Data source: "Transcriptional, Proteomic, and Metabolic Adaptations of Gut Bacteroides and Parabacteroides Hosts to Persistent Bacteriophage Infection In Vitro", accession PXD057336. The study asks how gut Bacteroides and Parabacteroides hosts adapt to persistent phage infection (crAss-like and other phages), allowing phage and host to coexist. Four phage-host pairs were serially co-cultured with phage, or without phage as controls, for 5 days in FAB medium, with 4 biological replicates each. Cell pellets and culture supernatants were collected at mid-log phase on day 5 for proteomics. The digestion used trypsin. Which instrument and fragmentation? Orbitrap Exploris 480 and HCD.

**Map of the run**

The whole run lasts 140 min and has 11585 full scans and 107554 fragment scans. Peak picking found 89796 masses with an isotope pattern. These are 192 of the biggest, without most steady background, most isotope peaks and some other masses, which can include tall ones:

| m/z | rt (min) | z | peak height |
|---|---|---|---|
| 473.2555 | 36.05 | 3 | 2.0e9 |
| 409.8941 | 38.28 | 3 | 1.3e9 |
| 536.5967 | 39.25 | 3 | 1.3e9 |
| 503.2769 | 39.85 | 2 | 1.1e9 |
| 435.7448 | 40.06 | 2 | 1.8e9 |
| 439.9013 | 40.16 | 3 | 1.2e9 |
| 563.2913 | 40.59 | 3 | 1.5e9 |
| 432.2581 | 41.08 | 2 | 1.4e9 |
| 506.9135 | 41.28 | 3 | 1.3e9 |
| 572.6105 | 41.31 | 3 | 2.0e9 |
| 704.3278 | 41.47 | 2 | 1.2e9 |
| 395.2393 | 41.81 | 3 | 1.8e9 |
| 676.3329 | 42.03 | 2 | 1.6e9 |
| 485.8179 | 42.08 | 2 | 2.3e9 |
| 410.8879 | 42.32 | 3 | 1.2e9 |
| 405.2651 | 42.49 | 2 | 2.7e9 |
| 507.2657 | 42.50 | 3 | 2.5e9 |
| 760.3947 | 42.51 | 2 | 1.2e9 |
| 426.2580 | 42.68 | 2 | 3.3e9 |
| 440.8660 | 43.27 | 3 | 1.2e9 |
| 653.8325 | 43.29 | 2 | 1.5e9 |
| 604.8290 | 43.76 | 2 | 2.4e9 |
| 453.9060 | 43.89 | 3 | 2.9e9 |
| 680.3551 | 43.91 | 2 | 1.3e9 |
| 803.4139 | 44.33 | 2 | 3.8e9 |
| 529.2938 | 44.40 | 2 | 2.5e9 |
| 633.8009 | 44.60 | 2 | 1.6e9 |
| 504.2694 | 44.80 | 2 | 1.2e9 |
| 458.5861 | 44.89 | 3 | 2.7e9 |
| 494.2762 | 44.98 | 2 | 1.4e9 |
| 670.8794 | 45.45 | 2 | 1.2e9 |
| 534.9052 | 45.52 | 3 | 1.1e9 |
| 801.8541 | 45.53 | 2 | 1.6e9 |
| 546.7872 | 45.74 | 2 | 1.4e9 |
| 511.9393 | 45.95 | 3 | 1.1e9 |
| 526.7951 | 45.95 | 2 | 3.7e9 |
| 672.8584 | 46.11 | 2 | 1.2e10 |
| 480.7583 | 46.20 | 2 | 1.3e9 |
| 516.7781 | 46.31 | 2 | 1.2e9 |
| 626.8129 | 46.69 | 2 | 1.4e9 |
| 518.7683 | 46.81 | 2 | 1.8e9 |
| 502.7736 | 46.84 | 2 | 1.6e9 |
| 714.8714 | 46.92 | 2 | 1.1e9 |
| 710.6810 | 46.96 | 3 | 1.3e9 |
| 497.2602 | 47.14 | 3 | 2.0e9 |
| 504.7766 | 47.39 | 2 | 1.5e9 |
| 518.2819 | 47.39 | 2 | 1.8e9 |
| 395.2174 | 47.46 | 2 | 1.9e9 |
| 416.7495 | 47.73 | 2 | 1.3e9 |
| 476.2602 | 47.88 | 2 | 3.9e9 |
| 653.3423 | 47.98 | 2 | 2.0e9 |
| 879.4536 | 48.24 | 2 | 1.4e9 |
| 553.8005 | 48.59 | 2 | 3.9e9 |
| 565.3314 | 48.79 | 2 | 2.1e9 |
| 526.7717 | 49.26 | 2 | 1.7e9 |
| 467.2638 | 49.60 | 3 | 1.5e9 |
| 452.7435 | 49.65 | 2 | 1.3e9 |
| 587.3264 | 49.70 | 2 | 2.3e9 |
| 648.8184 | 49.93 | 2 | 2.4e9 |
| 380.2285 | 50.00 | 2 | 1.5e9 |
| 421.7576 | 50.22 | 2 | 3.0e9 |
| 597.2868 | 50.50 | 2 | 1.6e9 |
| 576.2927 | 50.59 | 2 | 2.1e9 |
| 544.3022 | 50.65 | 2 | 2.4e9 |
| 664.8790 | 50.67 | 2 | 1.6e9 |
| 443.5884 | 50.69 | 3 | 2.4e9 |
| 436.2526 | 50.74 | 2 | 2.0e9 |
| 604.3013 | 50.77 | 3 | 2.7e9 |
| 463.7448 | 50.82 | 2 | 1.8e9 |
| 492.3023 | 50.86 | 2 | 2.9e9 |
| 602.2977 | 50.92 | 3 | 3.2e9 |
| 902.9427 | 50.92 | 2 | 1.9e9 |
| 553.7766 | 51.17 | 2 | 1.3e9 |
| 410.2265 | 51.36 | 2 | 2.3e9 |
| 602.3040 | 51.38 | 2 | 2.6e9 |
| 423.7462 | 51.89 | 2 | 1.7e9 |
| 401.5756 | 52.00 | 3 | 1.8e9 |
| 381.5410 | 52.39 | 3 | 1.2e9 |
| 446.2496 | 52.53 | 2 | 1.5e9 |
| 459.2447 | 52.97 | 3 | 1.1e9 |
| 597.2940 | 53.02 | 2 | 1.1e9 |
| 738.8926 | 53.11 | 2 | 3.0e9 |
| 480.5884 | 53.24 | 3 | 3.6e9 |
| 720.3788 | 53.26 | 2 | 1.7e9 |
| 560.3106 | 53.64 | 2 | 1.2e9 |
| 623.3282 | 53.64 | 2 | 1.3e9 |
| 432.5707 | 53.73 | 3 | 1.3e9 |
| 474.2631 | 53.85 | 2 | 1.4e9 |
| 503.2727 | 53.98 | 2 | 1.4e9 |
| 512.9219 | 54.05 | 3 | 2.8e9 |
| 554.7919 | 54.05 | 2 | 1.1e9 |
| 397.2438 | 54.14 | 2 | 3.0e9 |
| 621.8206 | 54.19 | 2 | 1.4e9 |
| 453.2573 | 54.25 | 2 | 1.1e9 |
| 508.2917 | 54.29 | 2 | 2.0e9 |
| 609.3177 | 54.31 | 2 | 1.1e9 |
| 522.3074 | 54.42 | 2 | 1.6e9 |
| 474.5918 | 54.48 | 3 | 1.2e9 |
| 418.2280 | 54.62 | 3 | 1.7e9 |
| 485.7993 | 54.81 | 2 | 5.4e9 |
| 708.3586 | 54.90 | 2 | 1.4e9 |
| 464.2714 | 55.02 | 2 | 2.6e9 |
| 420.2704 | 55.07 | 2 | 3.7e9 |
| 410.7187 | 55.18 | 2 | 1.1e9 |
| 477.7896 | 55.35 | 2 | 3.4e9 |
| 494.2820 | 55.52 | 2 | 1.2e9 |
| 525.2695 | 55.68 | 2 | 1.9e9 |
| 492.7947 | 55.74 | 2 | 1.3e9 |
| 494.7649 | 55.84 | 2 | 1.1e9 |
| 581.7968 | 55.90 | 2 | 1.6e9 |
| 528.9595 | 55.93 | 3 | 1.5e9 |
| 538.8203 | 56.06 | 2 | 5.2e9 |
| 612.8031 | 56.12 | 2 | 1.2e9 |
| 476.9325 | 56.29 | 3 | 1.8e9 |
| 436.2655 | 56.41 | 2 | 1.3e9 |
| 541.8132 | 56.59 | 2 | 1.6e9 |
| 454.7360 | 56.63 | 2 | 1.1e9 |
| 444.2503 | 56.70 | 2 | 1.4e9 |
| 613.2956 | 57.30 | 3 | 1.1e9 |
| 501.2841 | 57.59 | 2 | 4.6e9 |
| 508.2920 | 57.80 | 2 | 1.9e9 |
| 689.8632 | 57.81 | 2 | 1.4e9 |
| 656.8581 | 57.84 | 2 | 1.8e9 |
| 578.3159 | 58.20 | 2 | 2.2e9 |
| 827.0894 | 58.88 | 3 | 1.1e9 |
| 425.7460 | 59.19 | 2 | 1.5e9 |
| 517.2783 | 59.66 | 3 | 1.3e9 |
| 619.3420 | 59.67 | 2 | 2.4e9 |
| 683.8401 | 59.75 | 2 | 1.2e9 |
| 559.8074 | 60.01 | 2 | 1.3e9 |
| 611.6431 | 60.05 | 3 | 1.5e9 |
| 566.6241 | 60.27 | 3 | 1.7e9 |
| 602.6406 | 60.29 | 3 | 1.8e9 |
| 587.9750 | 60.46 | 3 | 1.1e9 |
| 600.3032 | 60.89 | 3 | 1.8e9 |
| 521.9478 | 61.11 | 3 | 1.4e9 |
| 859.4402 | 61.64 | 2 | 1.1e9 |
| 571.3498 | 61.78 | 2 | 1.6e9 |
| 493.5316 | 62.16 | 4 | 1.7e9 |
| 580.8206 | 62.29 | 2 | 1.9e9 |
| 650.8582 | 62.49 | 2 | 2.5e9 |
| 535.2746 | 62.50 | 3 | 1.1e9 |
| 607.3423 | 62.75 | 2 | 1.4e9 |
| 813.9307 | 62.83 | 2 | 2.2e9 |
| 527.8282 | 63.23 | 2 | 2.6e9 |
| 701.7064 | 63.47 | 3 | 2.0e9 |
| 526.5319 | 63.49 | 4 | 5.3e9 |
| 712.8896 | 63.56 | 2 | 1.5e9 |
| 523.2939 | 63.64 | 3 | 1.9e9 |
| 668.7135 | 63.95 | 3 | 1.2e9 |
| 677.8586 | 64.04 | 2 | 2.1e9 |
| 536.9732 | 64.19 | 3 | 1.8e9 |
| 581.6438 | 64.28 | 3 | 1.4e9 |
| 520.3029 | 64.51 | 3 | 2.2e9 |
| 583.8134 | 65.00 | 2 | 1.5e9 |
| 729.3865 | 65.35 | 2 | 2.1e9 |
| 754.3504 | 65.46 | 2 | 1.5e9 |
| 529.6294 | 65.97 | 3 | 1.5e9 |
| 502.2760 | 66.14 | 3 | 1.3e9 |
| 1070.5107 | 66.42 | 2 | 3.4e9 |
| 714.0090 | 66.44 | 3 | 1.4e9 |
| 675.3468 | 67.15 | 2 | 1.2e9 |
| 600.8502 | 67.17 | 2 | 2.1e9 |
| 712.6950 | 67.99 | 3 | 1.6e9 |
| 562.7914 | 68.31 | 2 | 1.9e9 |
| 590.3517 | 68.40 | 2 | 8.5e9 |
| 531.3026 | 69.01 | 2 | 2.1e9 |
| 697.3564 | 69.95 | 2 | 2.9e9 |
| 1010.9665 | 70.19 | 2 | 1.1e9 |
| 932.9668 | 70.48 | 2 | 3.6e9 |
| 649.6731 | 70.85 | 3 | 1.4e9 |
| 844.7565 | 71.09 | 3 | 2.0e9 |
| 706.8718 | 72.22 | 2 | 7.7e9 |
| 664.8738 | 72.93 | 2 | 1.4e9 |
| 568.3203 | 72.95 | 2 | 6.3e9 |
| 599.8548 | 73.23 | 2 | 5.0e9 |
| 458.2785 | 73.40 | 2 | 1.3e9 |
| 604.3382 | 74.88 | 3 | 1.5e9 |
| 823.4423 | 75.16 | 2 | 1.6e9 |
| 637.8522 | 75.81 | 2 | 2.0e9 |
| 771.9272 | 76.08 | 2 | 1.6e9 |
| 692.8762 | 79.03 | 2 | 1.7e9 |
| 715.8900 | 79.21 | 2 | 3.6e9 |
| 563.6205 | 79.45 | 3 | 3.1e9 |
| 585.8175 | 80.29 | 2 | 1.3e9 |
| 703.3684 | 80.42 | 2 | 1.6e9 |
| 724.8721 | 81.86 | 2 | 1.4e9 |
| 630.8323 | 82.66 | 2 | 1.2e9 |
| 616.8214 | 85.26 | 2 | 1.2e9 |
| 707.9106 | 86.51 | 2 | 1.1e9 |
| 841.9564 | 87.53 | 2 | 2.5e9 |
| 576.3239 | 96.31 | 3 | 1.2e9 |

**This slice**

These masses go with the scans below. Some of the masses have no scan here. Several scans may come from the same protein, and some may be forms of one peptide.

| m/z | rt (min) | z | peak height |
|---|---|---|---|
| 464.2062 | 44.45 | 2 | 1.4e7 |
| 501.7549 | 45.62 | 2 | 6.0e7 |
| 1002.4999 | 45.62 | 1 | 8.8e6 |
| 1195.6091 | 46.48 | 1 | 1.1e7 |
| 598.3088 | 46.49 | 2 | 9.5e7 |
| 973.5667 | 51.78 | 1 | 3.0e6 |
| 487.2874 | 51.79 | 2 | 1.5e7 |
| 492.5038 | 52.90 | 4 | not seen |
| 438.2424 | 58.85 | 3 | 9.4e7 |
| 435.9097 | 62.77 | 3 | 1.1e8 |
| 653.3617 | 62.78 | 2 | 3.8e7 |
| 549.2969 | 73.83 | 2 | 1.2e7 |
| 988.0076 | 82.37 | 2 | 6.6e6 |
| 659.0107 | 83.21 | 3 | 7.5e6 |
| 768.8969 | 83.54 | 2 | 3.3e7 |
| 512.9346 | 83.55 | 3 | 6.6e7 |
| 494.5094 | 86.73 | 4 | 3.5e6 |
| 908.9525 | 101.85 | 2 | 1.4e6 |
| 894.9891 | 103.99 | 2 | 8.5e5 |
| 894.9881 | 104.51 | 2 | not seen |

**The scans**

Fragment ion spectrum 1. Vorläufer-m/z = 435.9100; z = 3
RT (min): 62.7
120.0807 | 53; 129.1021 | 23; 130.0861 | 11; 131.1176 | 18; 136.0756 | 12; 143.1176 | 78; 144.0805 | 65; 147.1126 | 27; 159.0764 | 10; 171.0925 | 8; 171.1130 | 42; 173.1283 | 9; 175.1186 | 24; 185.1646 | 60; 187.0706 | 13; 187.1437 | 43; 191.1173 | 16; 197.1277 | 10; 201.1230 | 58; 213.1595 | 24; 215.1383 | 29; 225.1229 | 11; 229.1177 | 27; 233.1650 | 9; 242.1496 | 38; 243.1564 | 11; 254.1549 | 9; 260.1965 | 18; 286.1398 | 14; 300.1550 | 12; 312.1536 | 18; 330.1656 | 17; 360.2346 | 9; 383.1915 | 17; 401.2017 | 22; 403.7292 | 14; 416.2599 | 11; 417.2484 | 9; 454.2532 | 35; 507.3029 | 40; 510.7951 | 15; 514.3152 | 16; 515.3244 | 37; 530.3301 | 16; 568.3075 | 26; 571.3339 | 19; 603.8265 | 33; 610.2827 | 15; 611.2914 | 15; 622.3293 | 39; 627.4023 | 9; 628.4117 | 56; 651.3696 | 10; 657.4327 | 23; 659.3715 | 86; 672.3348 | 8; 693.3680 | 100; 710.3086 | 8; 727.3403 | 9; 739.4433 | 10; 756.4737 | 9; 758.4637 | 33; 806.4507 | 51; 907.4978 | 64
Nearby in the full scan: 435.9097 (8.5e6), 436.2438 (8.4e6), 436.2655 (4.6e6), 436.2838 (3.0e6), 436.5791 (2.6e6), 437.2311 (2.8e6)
Fragment annotation:
| m/z | ion |
|---|---|
| 147.1126 | y1 |
| 360.2346 | y3 |
| 507.3029 | y4 |
| 254.1549 | y4 2+ |
| 622.3293 | y5 |
| 693.3680 | y6 |
| 806.4507 | y7 |
| 403.7292 | y7 2+ |
| 907.4978 | y8 |
| 454.2532 | y8 2+ |
| 510.7951 | y9 2+ |
| 568.3075 | y10 2+ |
| 603.8265 | y11 2+ |
| 171.1130 | b2 |
| 286.1398 | b3 |
| 129.1021 | y1-H2O |
| 130.0861 | y1-NH3 |
| 143.1176 | a2 |
| 300.1550 | int ADI |
| 312.1536 | int DIT-H2O |
| 330.1656 | int DIT |
| 401.2017 | int ADIT |
| 120.0807 | immonium F |
Peptide call: VADITLADFGRK (high, 99%)
Protein: Adenosylhomocysteinase (ahcY, A0A139L167, Bacteroides intestinalis)

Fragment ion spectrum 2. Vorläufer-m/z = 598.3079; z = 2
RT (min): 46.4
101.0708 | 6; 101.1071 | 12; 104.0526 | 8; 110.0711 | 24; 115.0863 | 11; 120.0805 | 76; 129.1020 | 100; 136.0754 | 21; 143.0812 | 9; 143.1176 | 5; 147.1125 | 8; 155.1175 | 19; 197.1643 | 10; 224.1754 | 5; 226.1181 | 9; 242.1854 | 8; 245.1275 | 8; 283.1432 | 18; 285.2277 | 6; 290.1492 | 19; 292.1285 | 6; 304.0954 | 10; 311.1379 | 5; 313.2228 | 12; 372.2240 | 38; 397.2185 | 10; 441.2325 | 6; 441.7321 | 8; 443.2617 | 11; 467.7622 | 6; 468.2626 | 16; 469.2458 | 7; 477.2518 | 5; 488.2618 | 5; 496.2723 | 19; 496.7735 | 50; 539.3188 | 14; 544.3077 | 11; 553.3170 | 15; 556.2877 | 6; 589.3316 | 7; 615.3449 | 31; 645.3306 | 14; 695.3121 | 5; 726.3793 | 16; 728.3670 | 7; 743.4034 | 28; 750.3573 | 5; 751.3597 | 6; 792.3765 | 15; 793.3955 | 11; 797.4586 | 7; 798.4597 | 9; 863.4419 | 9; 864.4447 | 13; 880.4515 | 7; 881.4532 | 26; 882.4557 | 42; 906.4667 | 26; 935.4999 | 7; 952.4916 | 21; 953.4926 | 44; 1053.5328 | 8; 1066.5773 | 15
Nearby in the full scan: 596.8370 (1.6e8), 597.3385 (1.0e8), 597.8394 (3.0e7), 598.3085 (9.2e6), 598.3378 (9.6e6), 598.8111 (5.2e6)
Fragment annotation:
| m/z | ion |
|---|---|
| 147.1125 | y1 |
| 372.2240 | y3 |
| 443.2617 | y4 |
| 544.3077 | y5 |
| 615.3449 | y6 |
| 743.4034 | y7 |
| 906.4667 | y8 |
| 1053.5328 | y9 |
| 143.0812 | b2 |
| 290.1492 | b3 |
| 129.1020 | y1-H2O |
| 726.3793 | y7-NH3 |
| 115.0863 | a2 |
| 101.0708 | immonium Q |
| 101.1071 | immonium K |
| 120.0805 | immonium F |
| 136.0754 | immonium Y |
Peptide call: AAFYQATAPQK (high, 99%)
Protein: Choloylglycine hydrolase (cbh_2, A0A6N2UAK8, Bacteroides intestinalis)
Probably mixed in: KIAPEVSAHGIA/2 at m/z 596.84, with b2 242.1854, b3 313.2228, y4 397.2185, b5 539.3188, y9 880.4515

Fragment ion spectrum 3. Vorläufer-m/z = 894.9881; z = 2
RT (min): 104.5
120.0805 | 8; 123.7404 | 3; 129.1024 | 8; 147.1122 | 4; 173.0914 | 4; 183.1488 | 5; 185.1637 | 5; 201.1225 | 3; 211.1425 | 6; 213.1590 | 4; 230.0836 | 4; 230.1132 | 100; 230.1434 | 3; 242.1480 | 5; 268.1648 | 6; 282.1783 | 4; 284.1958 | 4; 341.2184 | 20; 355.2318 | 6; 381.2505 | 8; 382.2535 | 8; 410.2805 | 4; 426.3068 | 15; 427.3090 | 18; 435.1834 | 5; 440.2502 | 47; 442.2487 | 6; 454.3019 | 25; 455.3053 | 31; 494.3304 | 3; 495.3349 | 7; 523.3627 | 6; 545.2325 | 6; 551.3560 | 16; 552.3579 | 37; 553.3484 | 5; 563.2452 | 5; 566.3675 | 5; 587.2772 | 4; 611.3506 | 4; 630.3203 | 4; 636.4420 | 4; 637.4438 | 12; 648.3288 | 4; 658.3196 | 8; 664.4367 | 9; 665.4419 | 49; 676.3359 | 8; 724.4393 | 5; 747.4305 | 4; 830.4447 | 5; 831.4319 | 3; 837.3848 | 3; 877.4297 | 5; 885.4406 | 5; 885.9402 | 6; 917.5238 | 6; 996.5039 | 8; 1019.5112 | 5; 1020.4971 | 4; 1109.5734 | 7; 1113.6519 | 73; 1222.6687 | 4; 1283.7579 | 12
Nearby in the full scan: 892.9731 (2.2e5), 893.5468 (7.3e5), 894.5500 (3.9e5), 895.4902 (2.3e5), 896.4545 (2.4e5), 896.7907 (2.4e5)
Fragment annotation:
| m/z | ion |
|---|---|
| 147.1122 | y1 |
| 747.4305 | y7 |
| 917.5238 | y9 |
| 1113.6519 | y11 |
| 1283.7579 | y13 |
| 173.0914 | b2 |
| 435.1834 | b4 |
| 563.2452 | b6 |
| 676.3359 | b7 |
| 129.1024 | y1-H2O |
| 201.1225 | y2-NH3 |
| 545.2325 | b6-H2O |
| 658.3196 | b7-H2O |
| 242.1480 | int AGL |
| 268.1648 | int GLP |
| 284.1958 | int AVI |
| 381.2505 | int LPVA |
| 120.0805 | immonium F |
Peptide call: ATFDAGLPVAVITESVAK (fairly high, 90%)
Protein: Macrolide export ATP-binding/permease protein MacB (macB_14, A0A6N2W2T5, Bacteroides intestinalis)

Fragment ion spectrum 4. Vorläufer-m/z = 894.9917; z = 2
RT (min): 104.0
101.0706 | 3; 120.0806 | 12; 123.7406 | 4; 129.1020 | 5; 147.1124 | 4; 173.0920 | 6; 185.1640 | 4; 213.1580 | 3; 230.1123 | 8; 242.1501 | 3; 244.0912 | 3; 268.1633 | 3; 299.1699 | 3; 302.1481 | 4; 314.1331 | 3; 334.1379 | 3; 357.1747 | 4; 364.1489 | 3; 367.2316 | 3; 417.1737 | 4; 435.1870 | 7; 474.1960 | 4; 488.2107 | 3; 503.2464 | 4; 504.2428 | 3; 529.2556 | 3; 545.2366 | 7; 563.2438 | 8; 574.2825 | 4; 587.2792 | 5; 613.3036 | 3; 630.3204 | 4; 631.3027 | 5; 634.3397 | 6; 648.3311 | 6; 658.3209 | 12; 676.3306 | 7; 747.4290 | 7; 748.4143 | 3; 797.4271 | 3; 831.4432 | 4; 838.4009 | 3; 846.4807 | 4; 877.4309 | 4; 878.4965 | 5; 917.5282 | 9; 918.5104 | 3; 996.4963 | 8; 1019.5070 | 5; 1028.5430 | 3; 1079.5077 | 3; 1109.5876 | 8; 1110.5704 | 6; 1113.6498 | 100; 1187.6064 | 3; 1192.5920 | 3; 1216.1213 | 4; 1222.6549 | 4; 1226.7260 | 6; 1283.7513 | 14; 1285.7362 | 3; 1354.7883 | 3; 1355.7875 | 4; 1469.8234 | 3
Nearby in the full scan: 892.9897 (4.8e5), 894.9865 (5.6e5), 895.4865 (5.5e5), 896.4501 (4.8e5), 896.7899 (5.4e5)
The same precursor as scan 3. Shared peaks include that scan's b4, b6, b7, y1, y7, y9, y11 and y13.
Fragment annotation:
| m/z | ion |
|---|---|
| 147.1124 | y1 |
| 634.3397 | y6 |
| 747.4290 | y7 |
| 846.4807 | y8 |
| 917.5282 | y9 |
| 1113.6498 | y11 |
| 1226.7260 | y12 |
| 1283.7513 | y13 |
| 1354.7883 | y14 |
| 1469.8234 | y15 |
| 173.0920 | b2 |
| 435.1870 | b4 |
| 563.2438 | b6 |
| 676.3306 | b7 |
| 129.1020 | y1-H2O |
| 302.1481 | b3-H2O |
| 417.1737 | b4-H2O |
| 488.2107 | b5-H2O |
| 545.2366 | b6-H2O |
| 658.3209 | b7-H2O |
| 648.3311 | a7 |
| 185.1640 | int VI-CO |
| 213.1580 | int VI |
| 242.1501 | int AGL |
| 244.0912 | int DAG |
| 268.1633 | int GLP |
| 334.1379 | int FDA |
| 357.1747 | int DAGL |
| 364.1489 | int TFD |
| 367.2316 | int GLPV |
| 120.0806 | immonium F |
| 1355.7875 | y14 isotope |
Peptide call: ATFDAGLPVAVITESVAK (high, 99%)
Protein: Macrolide export ATP-binding/permease protein MacB (macB_14, A0A6N2W2T5, Bacteroides intestinalis)

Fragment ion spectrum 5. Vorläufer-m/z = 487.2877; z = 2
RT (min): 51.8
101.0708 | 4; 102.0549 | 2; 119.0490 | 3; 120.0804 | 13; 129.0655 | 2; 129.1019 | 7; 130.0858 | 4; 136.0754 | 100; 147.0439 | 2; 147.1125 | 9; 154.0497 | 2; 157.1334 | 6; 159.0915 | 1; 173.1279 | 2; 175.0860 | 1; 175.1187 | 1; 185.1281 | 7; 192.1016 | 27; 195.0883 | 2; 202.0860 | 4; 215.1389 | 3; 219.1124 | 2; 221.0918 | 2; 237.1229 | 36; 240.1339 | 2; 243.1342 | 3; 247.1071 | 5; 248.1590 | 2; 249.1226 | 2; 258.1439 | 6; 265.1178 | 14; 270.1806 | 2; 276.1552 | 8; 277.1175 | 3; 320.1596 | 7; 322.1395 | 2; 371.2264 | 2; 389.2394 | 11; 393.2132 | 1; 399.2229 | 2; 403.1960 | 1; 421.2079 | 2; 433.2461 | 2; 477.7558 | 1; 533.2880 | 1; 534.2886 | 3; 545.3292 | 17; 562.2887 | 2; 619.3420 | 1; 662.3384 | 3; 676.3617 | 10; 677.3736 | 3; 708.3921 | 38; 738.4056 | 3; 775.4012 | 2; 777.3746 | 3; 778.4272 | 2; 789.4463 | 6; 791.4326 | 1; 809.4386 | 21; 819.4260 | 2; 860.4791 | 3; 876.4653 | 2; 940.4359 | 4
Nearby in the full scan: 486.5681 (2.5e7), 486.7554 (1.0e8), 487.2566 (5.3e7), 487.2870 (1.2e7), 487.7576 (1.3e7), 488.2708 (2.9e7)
Fragment annotation:
| m/z | ion |
|---|---|
| 147.1125 | y1 |
| 619.3420 | y7 |
| 676.3617 | y8 |
| 789.4463 | y9 |
| 860.4791 | y10 |
| 185.1281 | b2 |
| 129.1019 | y1-H2O |
| 130.0858 | y1-NH3 |
| 258.1439 | y6-NH3 2+ |
| 157.1334 | a2 |
Peptide call: IAIGSGGLTGK (high, 99%)
Protein: Cell wall polymerase (DW712_16445, A0A414L665, Bacteroides intestinalis)

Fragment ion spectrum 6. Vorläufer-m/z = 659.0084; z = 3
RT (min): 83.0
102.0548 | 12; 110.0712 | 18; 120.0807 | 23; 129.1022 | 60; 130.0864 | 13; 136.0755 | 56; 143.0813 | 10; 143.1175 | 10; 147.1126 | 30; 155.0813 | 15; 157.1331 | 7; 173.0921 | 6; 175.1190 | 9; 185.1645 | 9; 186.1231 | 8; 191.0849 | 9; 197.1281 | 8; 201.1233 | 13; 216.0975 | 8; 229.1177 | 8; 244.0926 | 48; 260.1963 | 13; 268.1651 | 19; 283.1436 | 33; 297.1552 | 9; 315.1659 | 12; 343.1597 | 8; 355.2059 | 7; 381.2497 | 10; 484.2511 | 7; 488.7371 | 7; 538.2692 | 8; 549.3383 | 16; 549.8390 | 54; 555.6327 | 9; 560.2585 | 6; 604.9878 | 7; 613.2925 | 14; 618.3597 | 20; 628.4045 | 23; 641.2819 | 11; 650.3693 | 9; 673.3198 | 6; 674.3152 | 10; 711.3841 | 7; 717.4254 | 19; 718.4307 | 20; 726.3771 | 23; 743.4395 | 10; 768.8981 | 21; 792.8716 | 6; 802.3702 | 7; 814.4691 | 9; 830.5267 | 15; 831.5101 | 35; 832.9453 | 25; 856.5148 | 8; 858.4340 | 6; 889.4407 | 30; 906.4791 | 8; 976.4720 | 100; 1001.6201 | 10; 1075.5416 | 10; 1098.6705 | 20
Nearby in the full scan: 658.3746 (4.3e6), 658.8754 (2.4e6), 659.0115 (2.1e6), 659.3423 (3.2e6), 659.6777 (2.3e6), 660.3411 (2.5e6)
Fragment annotation:
| m/z | ion |
|---|---|
| 147.1126 | y1 |
| 260.1963 | y2 |
| 628.4045 | y6 |
| 856.5148 | y8 |
| 711.3841 | y13 2+ |
| 768.8981 | y14 2+ |
| 832.9453 | y15 2+ |
| 555.6327 | y15 3+ |
| 906.4791 | y16 2+ |
| 560.2585 | b9 2+ |
| 674.3152 | b11 2+ |
| 129.1022 | y1-H2O |
| 130.0864 | y1-NH3 |
| 792.8716 | b14-H2O 2+ |
| 283.1436 | a2 |
| 102.0548 | immonium E |
| 110.0712 | immonium H |
| 120.0807 | immonium F |
| 136.0755 | immonium Y |
Peptide call: YFKDIEADHLDPASLLK (high, 99%)
Protein: Glucosamine-6-phosphate deaminase (nagB, A0A412XXS9, Bacteroides intestinalis)

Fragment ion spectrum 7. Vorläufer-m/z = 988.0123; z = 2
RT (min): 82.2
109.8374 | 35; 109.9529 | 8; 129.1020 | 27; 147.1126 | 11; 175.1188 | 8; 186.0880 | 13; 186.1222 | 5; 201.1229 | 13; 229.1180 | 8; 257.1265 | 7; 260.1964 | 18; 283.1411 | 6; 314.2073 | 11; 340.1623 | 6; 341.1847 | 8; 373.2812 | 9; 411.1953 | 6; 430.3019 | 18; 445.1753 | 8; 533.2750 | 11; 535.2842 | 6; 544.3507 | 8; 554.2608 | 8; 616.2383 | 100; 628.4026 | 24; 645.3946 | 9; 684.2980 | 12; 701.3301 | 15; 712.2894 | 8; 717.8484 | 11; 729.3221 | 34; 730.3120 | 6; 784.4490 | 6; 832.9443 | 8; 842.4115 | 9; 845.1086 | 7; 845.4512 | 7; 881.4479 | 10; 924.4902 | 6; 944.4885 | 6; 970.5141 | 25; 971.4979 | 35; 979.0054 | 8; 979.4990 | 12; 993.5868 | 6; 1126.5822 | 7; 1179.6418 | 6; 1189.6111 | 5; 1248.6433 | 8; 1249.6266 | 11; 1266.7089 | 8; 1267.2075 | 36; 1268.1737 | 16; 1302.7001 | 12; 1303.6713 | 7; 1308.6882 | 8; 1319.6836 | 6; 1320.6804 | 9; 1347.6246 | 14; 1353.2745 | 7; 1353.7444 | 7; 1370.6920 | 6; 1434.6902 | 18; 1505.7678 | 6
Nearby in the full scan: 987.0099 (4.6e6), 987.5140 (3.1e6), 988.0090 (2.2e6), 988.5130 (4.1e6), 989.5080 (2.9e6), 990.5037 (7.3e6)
Same neutral mass as scan 6, in a different charge state. Recurring here: scan 6's y1, y2, y6 and y15 2+.
Fragment annotation:
| m/z | ion |
|---|---|
| 147.1126 | y1 |
| 260.1964 | y2 |
| 373.2812 | y3 |
| 628.4026 | y6 |
| 993.5868 | y9 |
| 1179.6418 | y11 |
| 1308.6882 | y12 |
| 832.9443 | y15 2+ |
| 554.2608 | b4 |
| 1347.6246 | b11 |
| 129.1020 | y1-H2O |
| 283.1411 | a2 |
| 979.0054 | parent-H2O 2+ |
| 979.4990 | parent-NH3 2+ |
Peptide call: YFKDIEADHLDPASLLK (high, 99%)
Protein: Glucosamine-6-phosphate deaminase (nagB, A0A412XXS9, Bacteroides intestinalis)

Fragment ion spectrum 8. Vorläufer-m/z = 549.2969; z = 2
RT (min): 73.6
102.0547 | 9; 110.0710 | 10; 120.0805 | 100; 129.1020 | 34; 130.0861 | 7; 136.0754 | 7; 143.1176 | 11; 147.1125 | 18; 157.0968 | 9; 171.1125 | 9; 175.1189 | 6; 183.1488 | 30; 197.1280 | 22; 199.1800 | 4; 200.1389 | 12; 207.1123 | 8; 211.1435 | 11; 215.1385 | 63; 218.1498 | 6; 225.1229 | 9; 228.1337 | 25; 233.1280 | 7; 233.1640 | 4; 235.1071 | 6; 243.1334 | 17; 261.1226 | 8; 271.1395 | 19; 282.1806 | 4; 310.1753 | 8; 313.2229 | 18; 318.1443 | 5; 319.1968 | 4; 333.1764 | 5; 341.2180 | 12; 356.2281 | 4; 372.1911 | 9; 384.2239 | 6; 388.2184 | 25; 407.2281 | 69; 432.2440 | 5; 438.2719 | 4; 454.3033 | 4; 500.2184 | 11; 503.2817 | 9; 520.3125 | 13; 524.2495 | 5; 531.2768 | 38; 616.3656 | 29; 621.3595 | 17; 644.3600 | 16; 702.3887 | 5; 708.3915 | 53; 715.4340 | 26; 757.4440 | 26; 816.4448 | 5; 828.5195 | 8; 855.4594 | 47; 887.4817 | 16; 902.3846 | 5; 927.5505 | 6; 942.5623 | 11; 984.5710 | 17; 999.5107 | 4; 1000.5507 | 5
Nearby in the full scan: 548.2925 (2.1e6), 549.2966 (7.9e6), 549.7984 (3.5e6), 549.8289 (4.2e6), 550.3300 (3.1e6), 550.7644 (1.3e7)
Fragment annotation:
| m/z | ion |
|---|---|
| 147.1125 | y1 |
| 310.1753 | y2 |
| 407.2281 | y3 |
| 520.3125 | y4 |
| 621.3595 | y5 |
| 708.3915 | y6 |
| 855.4594 | y7 |
| 243.1334 | b2 |
| 129.1020 | y1-H2O |
| 130.0861 | y1-NH3 |
| 503.2817 | y4-NH3 |
| 225.1229 | b2-H2O |
| 372.1911 | b3-H2O |
| 102.0547 | a1 |
| 215.1385 | a2 |
| 183.1488 | int LP-CO |
| 207.1123 | int FS-CO |
| 211.1435 | int LP |
| 233.1280 | int PY-CO |
| 235.1071 | int FS |
| 261.1226 | int PY |
| 120.0805 | immonium F |
| 136.0754 | immonium Y |
Peptide call: ELFSTLPYK (high, 99%)
Protein: Adenosylhomocysteinase (ahcY, A0A139L167, Bacteroides intestinalis)
Probably mixed in: GVNLVLAVDAK/2 at m/z 549.83, with b2 157.0968, y2 218.1498, b3 271.1395, y3 333.1764, b4 384.2239, y4 432.2440, y6 616.3656, y7 715.4340, y8 828.5195, y9 942.5623

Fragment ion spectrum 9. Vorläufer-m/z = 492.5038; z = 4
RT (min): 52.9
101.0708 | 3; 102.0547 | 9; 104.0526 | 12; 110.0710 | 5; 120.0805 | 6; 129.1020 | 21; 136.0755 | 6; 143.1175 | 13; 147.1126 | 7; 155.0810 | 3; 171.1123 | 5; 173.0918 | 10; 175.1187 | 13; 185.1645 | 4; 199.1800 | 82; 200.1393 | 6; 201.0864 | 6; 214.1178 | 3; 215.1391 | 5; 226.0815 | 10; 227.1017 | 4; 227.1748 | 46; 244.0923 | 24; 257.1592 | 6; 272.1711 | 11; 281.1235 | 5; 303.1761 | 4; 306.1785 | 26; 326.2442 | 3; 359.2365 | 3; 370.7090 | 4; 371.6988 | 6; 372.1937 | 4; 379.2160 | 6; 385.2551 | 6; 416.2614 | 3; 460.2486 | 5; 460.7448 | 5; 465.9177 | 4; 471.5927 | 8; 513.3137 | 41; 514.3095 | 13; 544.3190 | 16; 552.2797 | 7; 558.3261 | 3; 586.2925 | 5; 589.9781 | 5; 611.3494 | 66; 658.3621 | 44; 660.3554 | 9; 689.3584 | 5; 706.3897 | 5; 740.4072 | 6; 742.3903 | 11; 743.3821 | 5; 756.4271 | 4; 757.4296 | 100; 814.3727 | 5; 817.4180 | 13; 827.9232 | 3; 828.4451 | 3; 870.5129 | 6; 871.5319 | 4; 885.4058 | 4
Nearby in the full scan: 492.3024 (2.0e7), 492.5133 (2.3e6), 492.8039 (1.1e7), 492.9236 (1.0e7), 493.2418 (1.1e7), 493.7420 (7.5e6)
Fragment annotation: no assignments
Peptide call: not identified
Some peaks fit a peptide that may have been co-isolated: LIVNGQAIR/2 at m/z 492.30, with y1 175.1187, b2 227.1748, b3 326.2442, y5 544.3190, y6 658.3621, y7 757.4296, y8 870.5129

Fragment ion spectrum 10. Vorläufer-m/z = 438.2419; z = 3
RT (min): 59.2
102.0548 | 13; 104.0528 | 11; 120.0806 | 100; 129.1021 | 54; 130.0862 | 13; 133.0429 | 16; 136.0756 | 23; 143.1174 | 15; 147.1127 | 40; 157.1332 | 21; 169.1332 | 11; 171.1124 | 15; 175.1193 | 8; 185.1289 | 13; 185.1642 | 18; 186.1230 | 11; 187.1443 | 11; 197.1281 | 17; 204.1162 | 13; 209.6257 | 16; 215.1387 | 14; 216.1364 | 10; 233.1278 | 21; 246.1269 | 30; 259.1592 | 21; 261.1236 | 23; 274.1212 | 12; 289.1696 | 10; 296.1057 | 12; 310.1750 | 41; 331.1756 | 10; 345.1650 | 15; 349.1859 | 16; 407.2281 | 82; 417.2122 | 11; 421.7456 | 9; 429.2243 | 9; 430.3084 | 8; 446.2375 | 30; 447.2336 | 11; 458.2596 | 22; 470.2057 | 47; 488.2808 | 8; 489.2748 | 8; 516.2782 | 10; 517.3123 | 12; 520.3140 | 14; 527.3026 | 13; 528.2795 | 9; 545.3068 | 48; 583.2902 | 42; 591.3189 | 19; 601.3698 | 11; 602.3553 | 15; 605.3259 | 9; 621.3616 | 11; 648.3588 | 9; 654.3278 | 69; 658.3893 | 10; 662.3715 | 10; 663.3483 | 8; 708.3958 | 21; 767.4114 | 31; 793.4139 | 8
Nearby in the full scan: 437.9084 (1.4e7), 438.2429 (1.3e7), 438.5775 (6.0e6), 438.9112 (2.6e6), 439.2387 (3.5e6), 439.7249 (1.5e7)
Compared with scan 8, this peptide measures about 215.12 Da heavier. The peaks in common include scan 8's y1, y2, y3, y4, y5 and y6. Shifted by that mass: that scan's b2 to 458.2596 (b4 here).
Fragment annotation:
| m/z | ion |
|---|---|
| 147.1127 | y1 |
| 310.1750 | y2 |
| 407.2281 | y3 |
| 204.1162 | y3 2+ |
| 520.3140 | y4 |
| 621.3616 | y5 |
| 708.3958 | y6 |
| 216.1364 | b2 |
| 458.2596 | b4 |
| 605.3259 | b5 |
| 793.4139 | b7 |
| 129.1021 | y1-H2O |
| 130.0862 | y1-NH3 |
| 102.0548 | immonium E |
| 120.0806 | immonium F |
| 136.0756 | immonium Y |
Peptide call: SKELFSTLPYK (high, 99%)
Protein: Adenosylhomocysteinase (ahcY, A0A139L167, Bacteroides intestinalis)
Probably mixed in: GKYPVLAIC[Carbamidomethyl]YK/3 at m/z 437.91, with b2 186.1230, b3 349.1859, b4 446.2375, y3 470.2057, b5 545.3068, y4 583.2902, y5 654.3278, b6 658.3893, y6 767.4114

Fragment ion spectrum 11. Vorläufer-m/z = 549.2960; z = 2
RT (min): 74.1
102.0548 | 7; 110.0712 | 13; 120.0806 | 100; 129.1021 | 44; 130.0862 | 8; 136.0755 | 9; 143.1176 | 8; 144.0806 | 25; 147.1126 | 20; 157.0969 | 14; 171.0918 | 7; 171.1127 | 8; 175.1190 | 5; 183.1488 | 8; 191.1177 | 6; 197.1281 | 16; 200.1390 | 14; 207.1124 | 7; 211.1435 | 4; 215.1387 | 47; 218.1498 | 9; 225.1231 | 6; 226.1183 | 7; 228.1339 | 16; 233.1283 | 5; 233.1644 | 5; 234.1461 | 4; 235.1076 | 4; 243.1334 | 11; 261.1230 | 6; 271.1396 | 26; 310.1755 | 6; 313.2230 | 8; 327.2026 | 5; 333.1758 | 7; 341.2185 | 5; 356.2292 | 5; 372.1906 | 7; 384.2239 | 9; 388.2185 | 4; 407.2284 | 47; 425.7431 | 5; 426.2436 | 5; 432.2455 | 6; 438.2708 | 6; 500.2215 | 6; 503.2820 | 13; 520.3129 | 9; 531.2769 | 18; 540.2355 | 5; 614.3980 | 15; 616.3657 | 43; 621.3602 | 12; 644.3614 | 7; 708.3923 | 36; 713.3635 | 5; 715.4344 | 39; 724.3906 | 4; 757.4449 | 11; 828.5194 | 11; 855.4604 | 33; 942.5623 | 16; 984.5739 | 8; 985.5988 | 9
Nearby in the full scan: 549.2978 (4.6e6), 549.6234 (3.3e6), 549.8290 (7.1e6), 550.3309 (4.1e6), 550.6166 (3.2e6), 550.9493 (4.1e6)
The same precursor as scan 8 and at about the same time. The peaks in common include scan 8's b2, y1, y2, y3, y4, y5, y6 and y7.
Fragment annotation:
| m/z | ion |
|---|---|
| 147.1126 | y1 |
| 310.1755 | y2 |
| 407.2284 | y3 |
| 520.3129 | y4 |
| 621.3602 | y5 |
| 708.3923 | y6 |
| 855.4604 | y7 |
| 243.1334 | b2 |
| 129.1021 | y1-H2O |
| 130.0862 | y1-NH3 |
| 503.2820 | y4-NH3 |
| 225.1231 | b2-H2O |
| 372.1906 | b3-H2O |
| 102.0548 | a1 |
| 215.1387 | a2 |
| 183.1488 | int LP-CO |
| 207.1124 | int FS-CO |
| 211.1435 | int LP |
| 233.1283 | int PY-CO |
| 235.1076 | int FS |
| 261.1230 | int PY |
| 120.0806 | immonium F |
| 136.0755 | immonium Y |
Peptide call: ELFSTLPYK (high, 99%)
Protein: Adenosylhomocysteinase (ahcY, A0A139L167, Bacteroides intestinalis)
Probably mixed in: GVNLVLAVDAK/2 at m/z 549.83, with b2 157.0969, y2 218.1498, b3 271.1396, y3 333.1758, b4 384.2239, y4 432.2455, y6 616.3657, y7 715.4344, y8 828.5194, y9 942.5623

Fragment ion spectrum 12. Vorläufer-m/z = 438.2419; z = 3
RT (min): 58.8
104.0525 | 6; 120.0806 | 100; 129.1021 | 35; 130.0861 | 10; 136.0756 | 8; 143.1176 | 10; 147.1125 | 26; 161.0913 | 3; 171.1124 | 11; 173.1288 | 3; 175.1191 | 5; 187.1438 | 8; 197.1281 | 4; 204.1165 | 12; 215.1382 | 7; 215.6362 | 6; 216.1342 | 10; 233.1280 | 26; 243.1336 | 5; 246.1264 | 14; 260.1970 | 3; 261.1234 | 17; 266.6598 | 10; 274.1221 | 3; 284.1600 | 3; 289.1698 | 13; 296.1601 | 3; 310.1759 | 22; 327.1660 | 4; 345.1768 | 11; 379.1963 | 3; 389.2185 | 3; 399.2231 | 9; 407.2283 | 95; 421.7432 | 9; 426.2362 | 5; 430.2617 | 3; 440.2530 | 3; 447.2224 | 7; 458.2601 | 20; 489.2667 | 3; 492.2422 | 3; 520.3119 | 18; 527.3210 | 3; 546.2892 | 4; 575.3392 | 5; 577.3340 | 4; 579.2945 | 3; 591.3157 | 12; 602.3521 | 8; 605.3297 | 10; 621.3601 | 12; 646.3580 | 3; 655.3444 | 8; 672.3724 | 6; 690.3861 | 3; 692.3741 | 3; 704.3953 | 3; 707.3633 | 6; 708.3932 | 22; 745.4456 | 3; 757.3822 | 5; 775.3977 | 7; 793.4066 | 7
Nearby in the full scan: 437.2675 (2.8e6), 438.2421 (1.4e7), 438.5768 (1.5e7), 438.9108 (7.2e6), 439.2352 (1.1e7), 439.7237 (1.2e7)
Same precursor as scan 10 and at about the same time. Shared peaks include that scan's b7, y1, y2, y3, y3 2+, y4, y5 and y6.
Fragment annotation:
| m/z | ion |
|---|---|
| 147.1125 | y1 |
| 310.1759 | y2 |
| 407.2283 | y3 |
| 204.1165 | y3 2+ |
| 520.3119 | y4 |
| 621.3601 | y5 |
| 708.3932 | y6 |
| 216.1342 | b2 |
| 345.1768 | b3 |
| 458.2601 | b4 |
| 605.3297 | b5 |
| 793.4066 | b7 |
| 129.1021 | y1-H2O |
| 130.0861 | y1-NH3 |
| 389.2185 | y3-H2O |
| 690.3861 | y6-H2O |
| 327.1660 | b3-H2O |
| 440.2530 | b4-H2O |
| 775.3977 | b7-H2O |
| 577.3340 | a5 |
| 187.1438 | int TL-CO |
| 197.1281 | int TL-H2O |
| 215.1382 | int TL |
| 233.1280 | int PY-CO |
| 243.1336 | int EL |
| 261.1234 | int PY |
| 399.2231 | int STLP |
| 120.0806 | immonium F |
| 136.0756 | immonium Y |
Peptide call: SKELFSTLPYK (high, 99%)
Protein: Adenosylhomocysteinase (ahcY, A0A139L167, Bacteroides intestinalis)

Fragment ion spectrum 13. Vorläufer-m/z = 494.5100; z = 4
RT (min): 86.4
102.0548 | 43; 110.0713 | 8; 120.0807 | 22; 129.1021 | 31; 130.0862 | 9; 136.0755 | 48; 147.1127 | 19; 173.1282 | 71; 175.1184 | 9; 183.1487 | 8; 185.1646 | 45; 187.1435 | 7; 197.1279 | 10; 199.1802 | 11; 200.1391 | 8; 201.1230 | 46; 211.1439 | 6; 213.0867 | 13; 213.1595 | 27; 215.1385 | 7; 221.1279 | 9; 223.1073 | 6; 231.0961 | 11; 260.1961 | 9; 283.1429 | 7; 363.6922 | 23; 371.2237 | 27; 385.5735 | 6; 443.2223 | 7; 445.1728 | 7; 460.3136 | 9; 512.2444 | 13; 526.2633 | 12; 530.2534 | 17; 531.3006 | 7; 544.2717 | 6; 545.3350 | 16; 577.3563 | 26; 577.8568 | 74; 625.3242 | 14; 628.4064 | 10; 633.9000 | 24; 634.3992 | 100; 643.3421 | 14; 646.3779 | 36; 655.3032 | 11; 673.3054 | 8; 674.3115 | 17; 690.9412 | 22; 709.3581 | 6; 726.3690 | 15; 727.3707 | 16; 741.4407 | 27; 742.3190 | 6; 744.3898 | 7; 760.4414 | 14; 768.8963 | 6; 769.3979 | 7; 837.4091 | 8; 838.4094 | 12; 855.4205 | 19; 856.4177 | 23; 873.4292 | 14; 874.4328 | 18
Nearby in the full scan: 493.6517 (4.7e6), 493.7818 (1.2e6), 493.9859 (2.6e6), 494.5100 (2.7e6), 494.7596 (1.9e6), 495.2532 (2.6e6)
Same neutral mass as scan 7, in a different charge state, but 4 min later. The peaks in common include scan 7's y1, y2 and y6.
Fragment annotation:
| m/z | ion |
|---|---|
| 147.1127 | y1 |
| 260.1961 | y2 |
| 187.1435 | y3 2+ |
| 460.3136 | y4 |
| 628.4064 | y6 |
| 768.8963 | y14 2+ |
| 674.3115 | b11 2+ |
| 129.1021 | y1-H2O |
| 130.0862 | y1-NH3 |
| 283.1429 | a2 |
| 102.0548 | immonium E |
| 110.0713 | immonium H |
| 120.0807 | immonium F |
| 136.0755 | immonium Y |
| 769.3979 | y14 2+ isotope |
Peptide call: YFKDIEADHLDPASLLK (fairly high, 90%)
Protein: Glucosamine-6-phosphate deaminase (nagB, A0A412XXS9, Bacteroides intestinalis)

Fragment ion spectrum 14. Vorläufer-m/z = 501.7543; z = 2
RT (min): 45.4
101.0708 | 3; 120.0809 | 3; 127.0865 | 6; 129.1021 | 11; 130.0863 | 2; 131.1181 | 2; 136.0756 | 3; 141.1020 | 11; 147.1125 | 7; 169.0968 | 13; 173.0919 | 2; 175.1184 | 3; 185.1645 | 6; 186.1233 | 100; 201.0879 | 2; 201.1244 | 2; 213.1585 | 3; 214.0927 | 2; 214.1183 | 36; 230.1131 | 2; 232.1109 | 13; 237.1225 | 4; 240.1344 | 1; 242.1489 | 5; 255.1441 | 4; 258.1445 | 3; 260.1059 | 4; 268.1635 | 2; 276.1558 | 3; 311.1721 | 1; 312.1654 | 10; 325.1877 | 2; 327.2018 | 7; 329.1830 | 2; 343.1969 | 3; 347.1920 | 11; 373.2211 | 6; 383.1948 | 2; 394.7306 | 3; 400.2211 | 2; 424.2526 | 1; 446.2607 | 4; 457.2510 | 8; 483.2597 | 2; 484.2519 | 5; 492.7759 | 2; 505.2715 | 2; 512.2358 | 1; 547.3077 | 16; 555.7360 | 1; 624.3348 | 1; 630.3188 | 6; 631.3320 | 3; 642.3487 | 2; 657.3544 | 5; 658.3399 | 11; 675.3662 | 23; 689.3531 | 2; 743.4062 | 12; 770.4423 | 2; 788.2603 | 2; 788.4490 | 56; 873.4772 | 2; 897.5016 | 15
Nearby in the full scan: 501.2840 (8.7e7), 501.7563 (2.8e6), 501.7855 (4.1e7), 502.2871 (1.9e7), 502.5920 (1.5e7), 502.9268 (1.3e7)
Fragment annotation:
| m/z | ion |
|---|---|
| 175.1184 | y1 |
| 373.2211 | y3 |
| 630.3188 | y6 |
| 743.4062 | y7 |
| 260.1059 | b2 |
| 232.1109 | a2 |
Peptide call: C[Carbamidomethyl]VLAADPTR (fairly high, 90%)
Protein: Adenosylhomocysteinase (ahcY, A0A139L167, Bacteroides intestinalis)
Probably mixed in: NVIQTVAEK/2 at m/z 501.28, with y1 147.1125, b2 214.1183, y2 276.1558, b3 327.2018, y3 347.1920, y4 446.2607, y5 547.3077, y6 675.3662, y7 788.4490

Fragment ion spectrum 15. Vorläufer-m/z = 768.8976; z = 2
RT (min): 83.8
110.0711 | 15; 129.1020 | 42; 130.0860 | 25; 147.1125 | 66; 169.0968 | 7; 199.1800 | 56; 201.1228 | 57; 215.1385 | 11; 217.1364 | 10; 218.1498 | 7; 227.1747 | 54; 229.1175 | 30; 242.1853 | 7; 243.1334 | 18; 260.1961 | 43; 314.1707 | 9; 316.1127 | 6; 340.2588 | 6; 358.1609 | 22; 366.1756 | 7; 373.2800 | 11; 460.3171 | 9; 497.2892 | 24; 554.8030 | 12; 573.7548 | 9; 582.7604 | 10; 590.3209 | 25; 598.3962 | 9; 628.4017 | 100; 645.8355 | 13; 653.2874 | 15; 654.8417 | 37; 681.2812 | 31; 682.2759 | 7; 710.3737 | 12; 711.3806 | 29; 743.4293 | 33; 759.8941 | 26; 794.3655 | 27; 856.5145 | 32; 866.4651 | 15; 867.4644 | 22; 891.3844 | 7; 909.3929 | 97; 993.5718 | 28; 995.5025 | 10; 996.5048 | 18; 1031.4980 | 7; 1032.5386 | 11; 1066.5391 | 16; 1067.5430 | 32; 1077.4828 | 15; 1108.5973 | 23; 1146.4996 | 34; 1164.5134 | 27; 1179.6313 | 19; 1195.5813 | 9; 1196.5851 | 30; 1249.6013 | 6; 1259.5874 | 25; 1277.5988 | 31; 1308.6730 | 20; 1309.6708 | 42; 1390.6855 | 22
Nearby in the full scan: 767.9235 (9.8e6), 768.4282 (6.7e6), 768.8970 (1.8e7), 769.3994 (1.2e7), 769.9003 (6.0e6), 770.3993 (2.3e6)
Relative to scan 6, this peptide measures about 438.22 Da lighter. Shared peaks include that scan's y1, y2, y6, y8 and y13 2+.
Fragment annotation:
| m/z | ion |
|---|---|
| 147.1125 | y1 |
| 260.1961 | y2 |
| 373.2800 | y3 |
| 460.3171 | y4 |
| 628.4017 | y6 |
| 743.4293 | y7 |
| 856.5145 | y8 |
| 993.5718 | y9 |
| 497.2892 | y9 2+ |
| 1108.5973 | y10 |
| 554.8030 | y10 2+ |
| 1179.6313 | y11 |
| 590.3209 | y11 2+ |
| 1308.6730 | y12 |
| 654.8417 | y12 2+ |
| 711.3806 | y13 2+ |
| 229.1175 | b2 |
| 358.1609 | b3 |
| 681.2812 | b6 |
| 794.3655 | b7 |
| 909.3929 | b8 |
| 1077.4828 | b10 |
| 1164.5134 | b11 |
| 582.7604 | b11 2+ |
| 1277.5988 | b12 |
| 1390.6855 | b13 |
| 129.1020 | y1-H2O |
| 130.0860 | y1-NH3 |
| 242.1853 | y2-H2O |
| 645.8355 | y12-H2O 2+ |
| 891.3844 | b8-H2O |
| 1146.4996 | b11-H2O |
| 573.7548 | b11-H2O 2+ |
| 1259.5874 | b12-H2O |
| 201.1228 | a2 |
| 653.2874 | a6 |
| 1249.6013 | a12 |
| 759.8941 | parent-H2O 2+ |
| 169.0968 | int PA |
| 215.1385 | int IE-CO |
| 243.1334 | int IE |
| 314.1707 | int IEA |
| 316.1127 | int EAD |
| 366.1756 | int DHL |
| 110.0711 | immonium H |
Peptide call: DIEADHLDPASLLK (high, 99%)
Protein: Glucosamine-6-phosphate deaminase (nagB, A0A412XXS9, Bacteroides intestinalis)
Probably mixed in: IIIEAEGVSYEIAK/2 at m/z 767.92, with y2 218.1498, b2 227.1747, b3 340.2588, y6 710.3737, y8 866.4651, y9 995.5025, y10 1066.5391, y11 1195.5813

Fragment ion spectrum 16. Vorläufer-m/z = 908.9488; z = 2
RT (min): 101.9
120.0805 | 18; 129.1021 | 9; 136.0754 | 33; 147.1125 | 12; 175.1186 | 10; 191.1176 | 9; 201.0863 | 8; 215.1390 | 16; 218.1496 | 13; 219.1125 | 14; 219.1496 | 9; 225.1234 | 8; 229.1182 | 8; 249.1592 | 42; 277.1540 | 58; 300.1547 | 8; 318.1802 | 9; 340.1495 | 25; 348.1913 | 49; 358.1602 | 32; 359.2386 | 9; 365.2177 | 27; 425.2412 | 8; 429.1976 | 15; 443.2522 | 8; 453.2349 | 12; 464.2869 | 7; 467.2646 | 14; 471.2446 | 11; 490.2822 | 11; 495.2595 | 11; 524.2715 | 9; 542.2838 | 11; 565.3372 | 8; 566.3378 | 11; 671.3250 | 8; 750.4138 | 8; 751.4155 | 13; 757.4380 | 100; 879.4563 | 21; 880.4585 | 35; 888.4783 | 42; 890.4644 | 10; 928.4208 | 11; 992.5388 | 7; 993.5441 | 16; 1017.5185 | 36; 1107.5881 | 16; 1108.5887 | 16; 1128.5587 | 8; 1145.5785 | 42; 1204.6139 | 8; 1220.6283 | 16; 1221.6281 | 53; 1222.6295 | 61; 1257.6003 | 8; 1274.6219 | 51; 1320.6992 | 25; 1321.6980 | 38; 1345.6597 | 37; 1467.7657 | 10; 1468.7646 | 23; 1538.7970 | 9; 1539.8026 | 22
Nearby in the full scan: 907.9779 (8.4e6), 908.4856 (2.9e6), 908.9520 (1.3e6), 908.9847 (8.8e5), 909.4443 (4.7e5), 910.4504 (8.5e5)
Fragment annotation:
| m/z | ion |
|---|---|
| 175.1186 | y1 |
| 359.2386 | y3 |
| 490.2822 | y4 |
| 757.4380 | y7 |
| 888.4783 | y8 |
| 1017.5185 | y9 |
| 1145.5785 | y10 |
| 1274.6219 | y11 |
| 1345.6597 | y12 |
| 358.1602 | b3 |
| 471.2446 | b4 |
| 542.2838 | b5 |
| 671.3250 | b6 |
| 928.4208 | b8 |
| 1128.5587 | y10-NH3 |
| 1257.6003 | y11-NH3 |
| 225.1234 | b2-H2O |
| 340.1495 | b3-H2O |
| 453.2349 | b4-H2O |
| 524.2715 | b5-H2O |
| 215.1390 | a2 |
| 443.2522 | a4 |
| 300.1547 | int DLA |
| 429.1976 | int DLAE |
Peptide call: EIDLAEQEMPGLMALR at M+1 (high, 99%)
Protein: Adenosylhomocysteinase (ahcY, A0A139L167, Bacteroides intestinalis)

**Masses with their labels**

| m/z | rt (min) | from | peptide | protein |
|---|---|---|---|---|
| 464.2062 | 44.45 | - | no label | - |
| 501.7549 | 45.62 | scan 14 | C[Carbamidomethyl]VLAADPTR | ahcY |
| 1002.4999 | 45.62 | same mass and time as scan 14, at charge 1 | C[Carbamidomethyl]VLAADPTR | ahcY |
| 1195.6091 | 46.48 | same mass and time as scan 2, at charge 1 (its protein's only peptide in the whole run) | AAFYQATAPQK | Choloylglycine hydrolase (A0A6N2UAK8) (rests on one peptide) |
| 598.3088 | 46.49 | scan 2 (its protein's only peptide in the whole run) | AAFYQATAPQK | Choloylglycine hydrolase (A0A6N2UAK8) (rests on one peptide) |
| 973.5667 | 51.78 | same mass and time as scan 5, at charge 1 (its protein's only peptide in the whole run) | IAIGSGGLTGK | Cell wall polymerase (A0A414L665) (rests on one peptide) |
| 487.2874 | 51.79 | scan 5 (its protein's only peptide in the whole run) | IAIGSGGLTGK | Cell wall polymerase (A0A414L665) (rests on one peptide) |
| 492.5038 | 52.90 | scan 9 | no label | - |
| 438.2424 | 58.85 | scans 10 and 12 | SKELFSTLPYK | ahcY |
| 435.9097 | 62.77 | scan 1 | VADITLADFGRK | ahcY |
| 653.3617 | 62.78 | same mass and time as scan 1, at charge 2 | VADITLADFGRK | ahcY |
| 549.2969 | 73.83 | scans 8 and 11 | ELFSTLPYK | ahcY |
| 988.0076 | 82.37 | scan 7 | YFKDIEADHLDPASLLK | nagB |
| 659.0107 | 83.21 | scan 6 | YFKDIEADHLDPASLLK | nagB |
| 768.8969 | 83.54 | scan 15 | DIEADHLDPASLLK | nagB |
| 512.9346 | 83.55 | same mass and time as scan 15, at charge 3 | DIEADHLDPASLLK | nagB |
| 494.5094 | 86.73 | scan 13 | YFKDIEADHLDPASLLK | nagB |
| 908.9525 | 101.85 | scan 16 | EIDLAEQEMPGLMALR at M+1 | ahcY |
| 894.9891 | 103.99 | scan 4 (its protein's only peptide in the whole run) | ATFDAGLPVAVITESVAK | Macrolide export ATP-binding/permease protein MacB (A0A6N2W2T5) (rests on one peptide) |
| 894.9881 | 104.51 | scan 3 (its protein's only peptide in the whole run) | ATFDAGLPVAVITESVAK | Macrolide export ATP-binding/permease protein MacB (A0A6N2W2T5) (rests on one peptide) |

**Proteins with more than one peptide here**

- Scans 1, 8, 10, 11, 12, 14 and 16: 5 peptides of Adenosylhomocysteinase (ahcY, A0A139L167, Bacteroides intestinalis). These scans cover residues 17-55 and 190-198 of its 487 residues.
- Scans 6, 7, 13 and 15: 2 peptides of Glucosamine-6-phosphate deaminase (nagB, A0A412XXS9, Bacteroides intestinalis). These scans cover residues 254-270 of its 270 residues.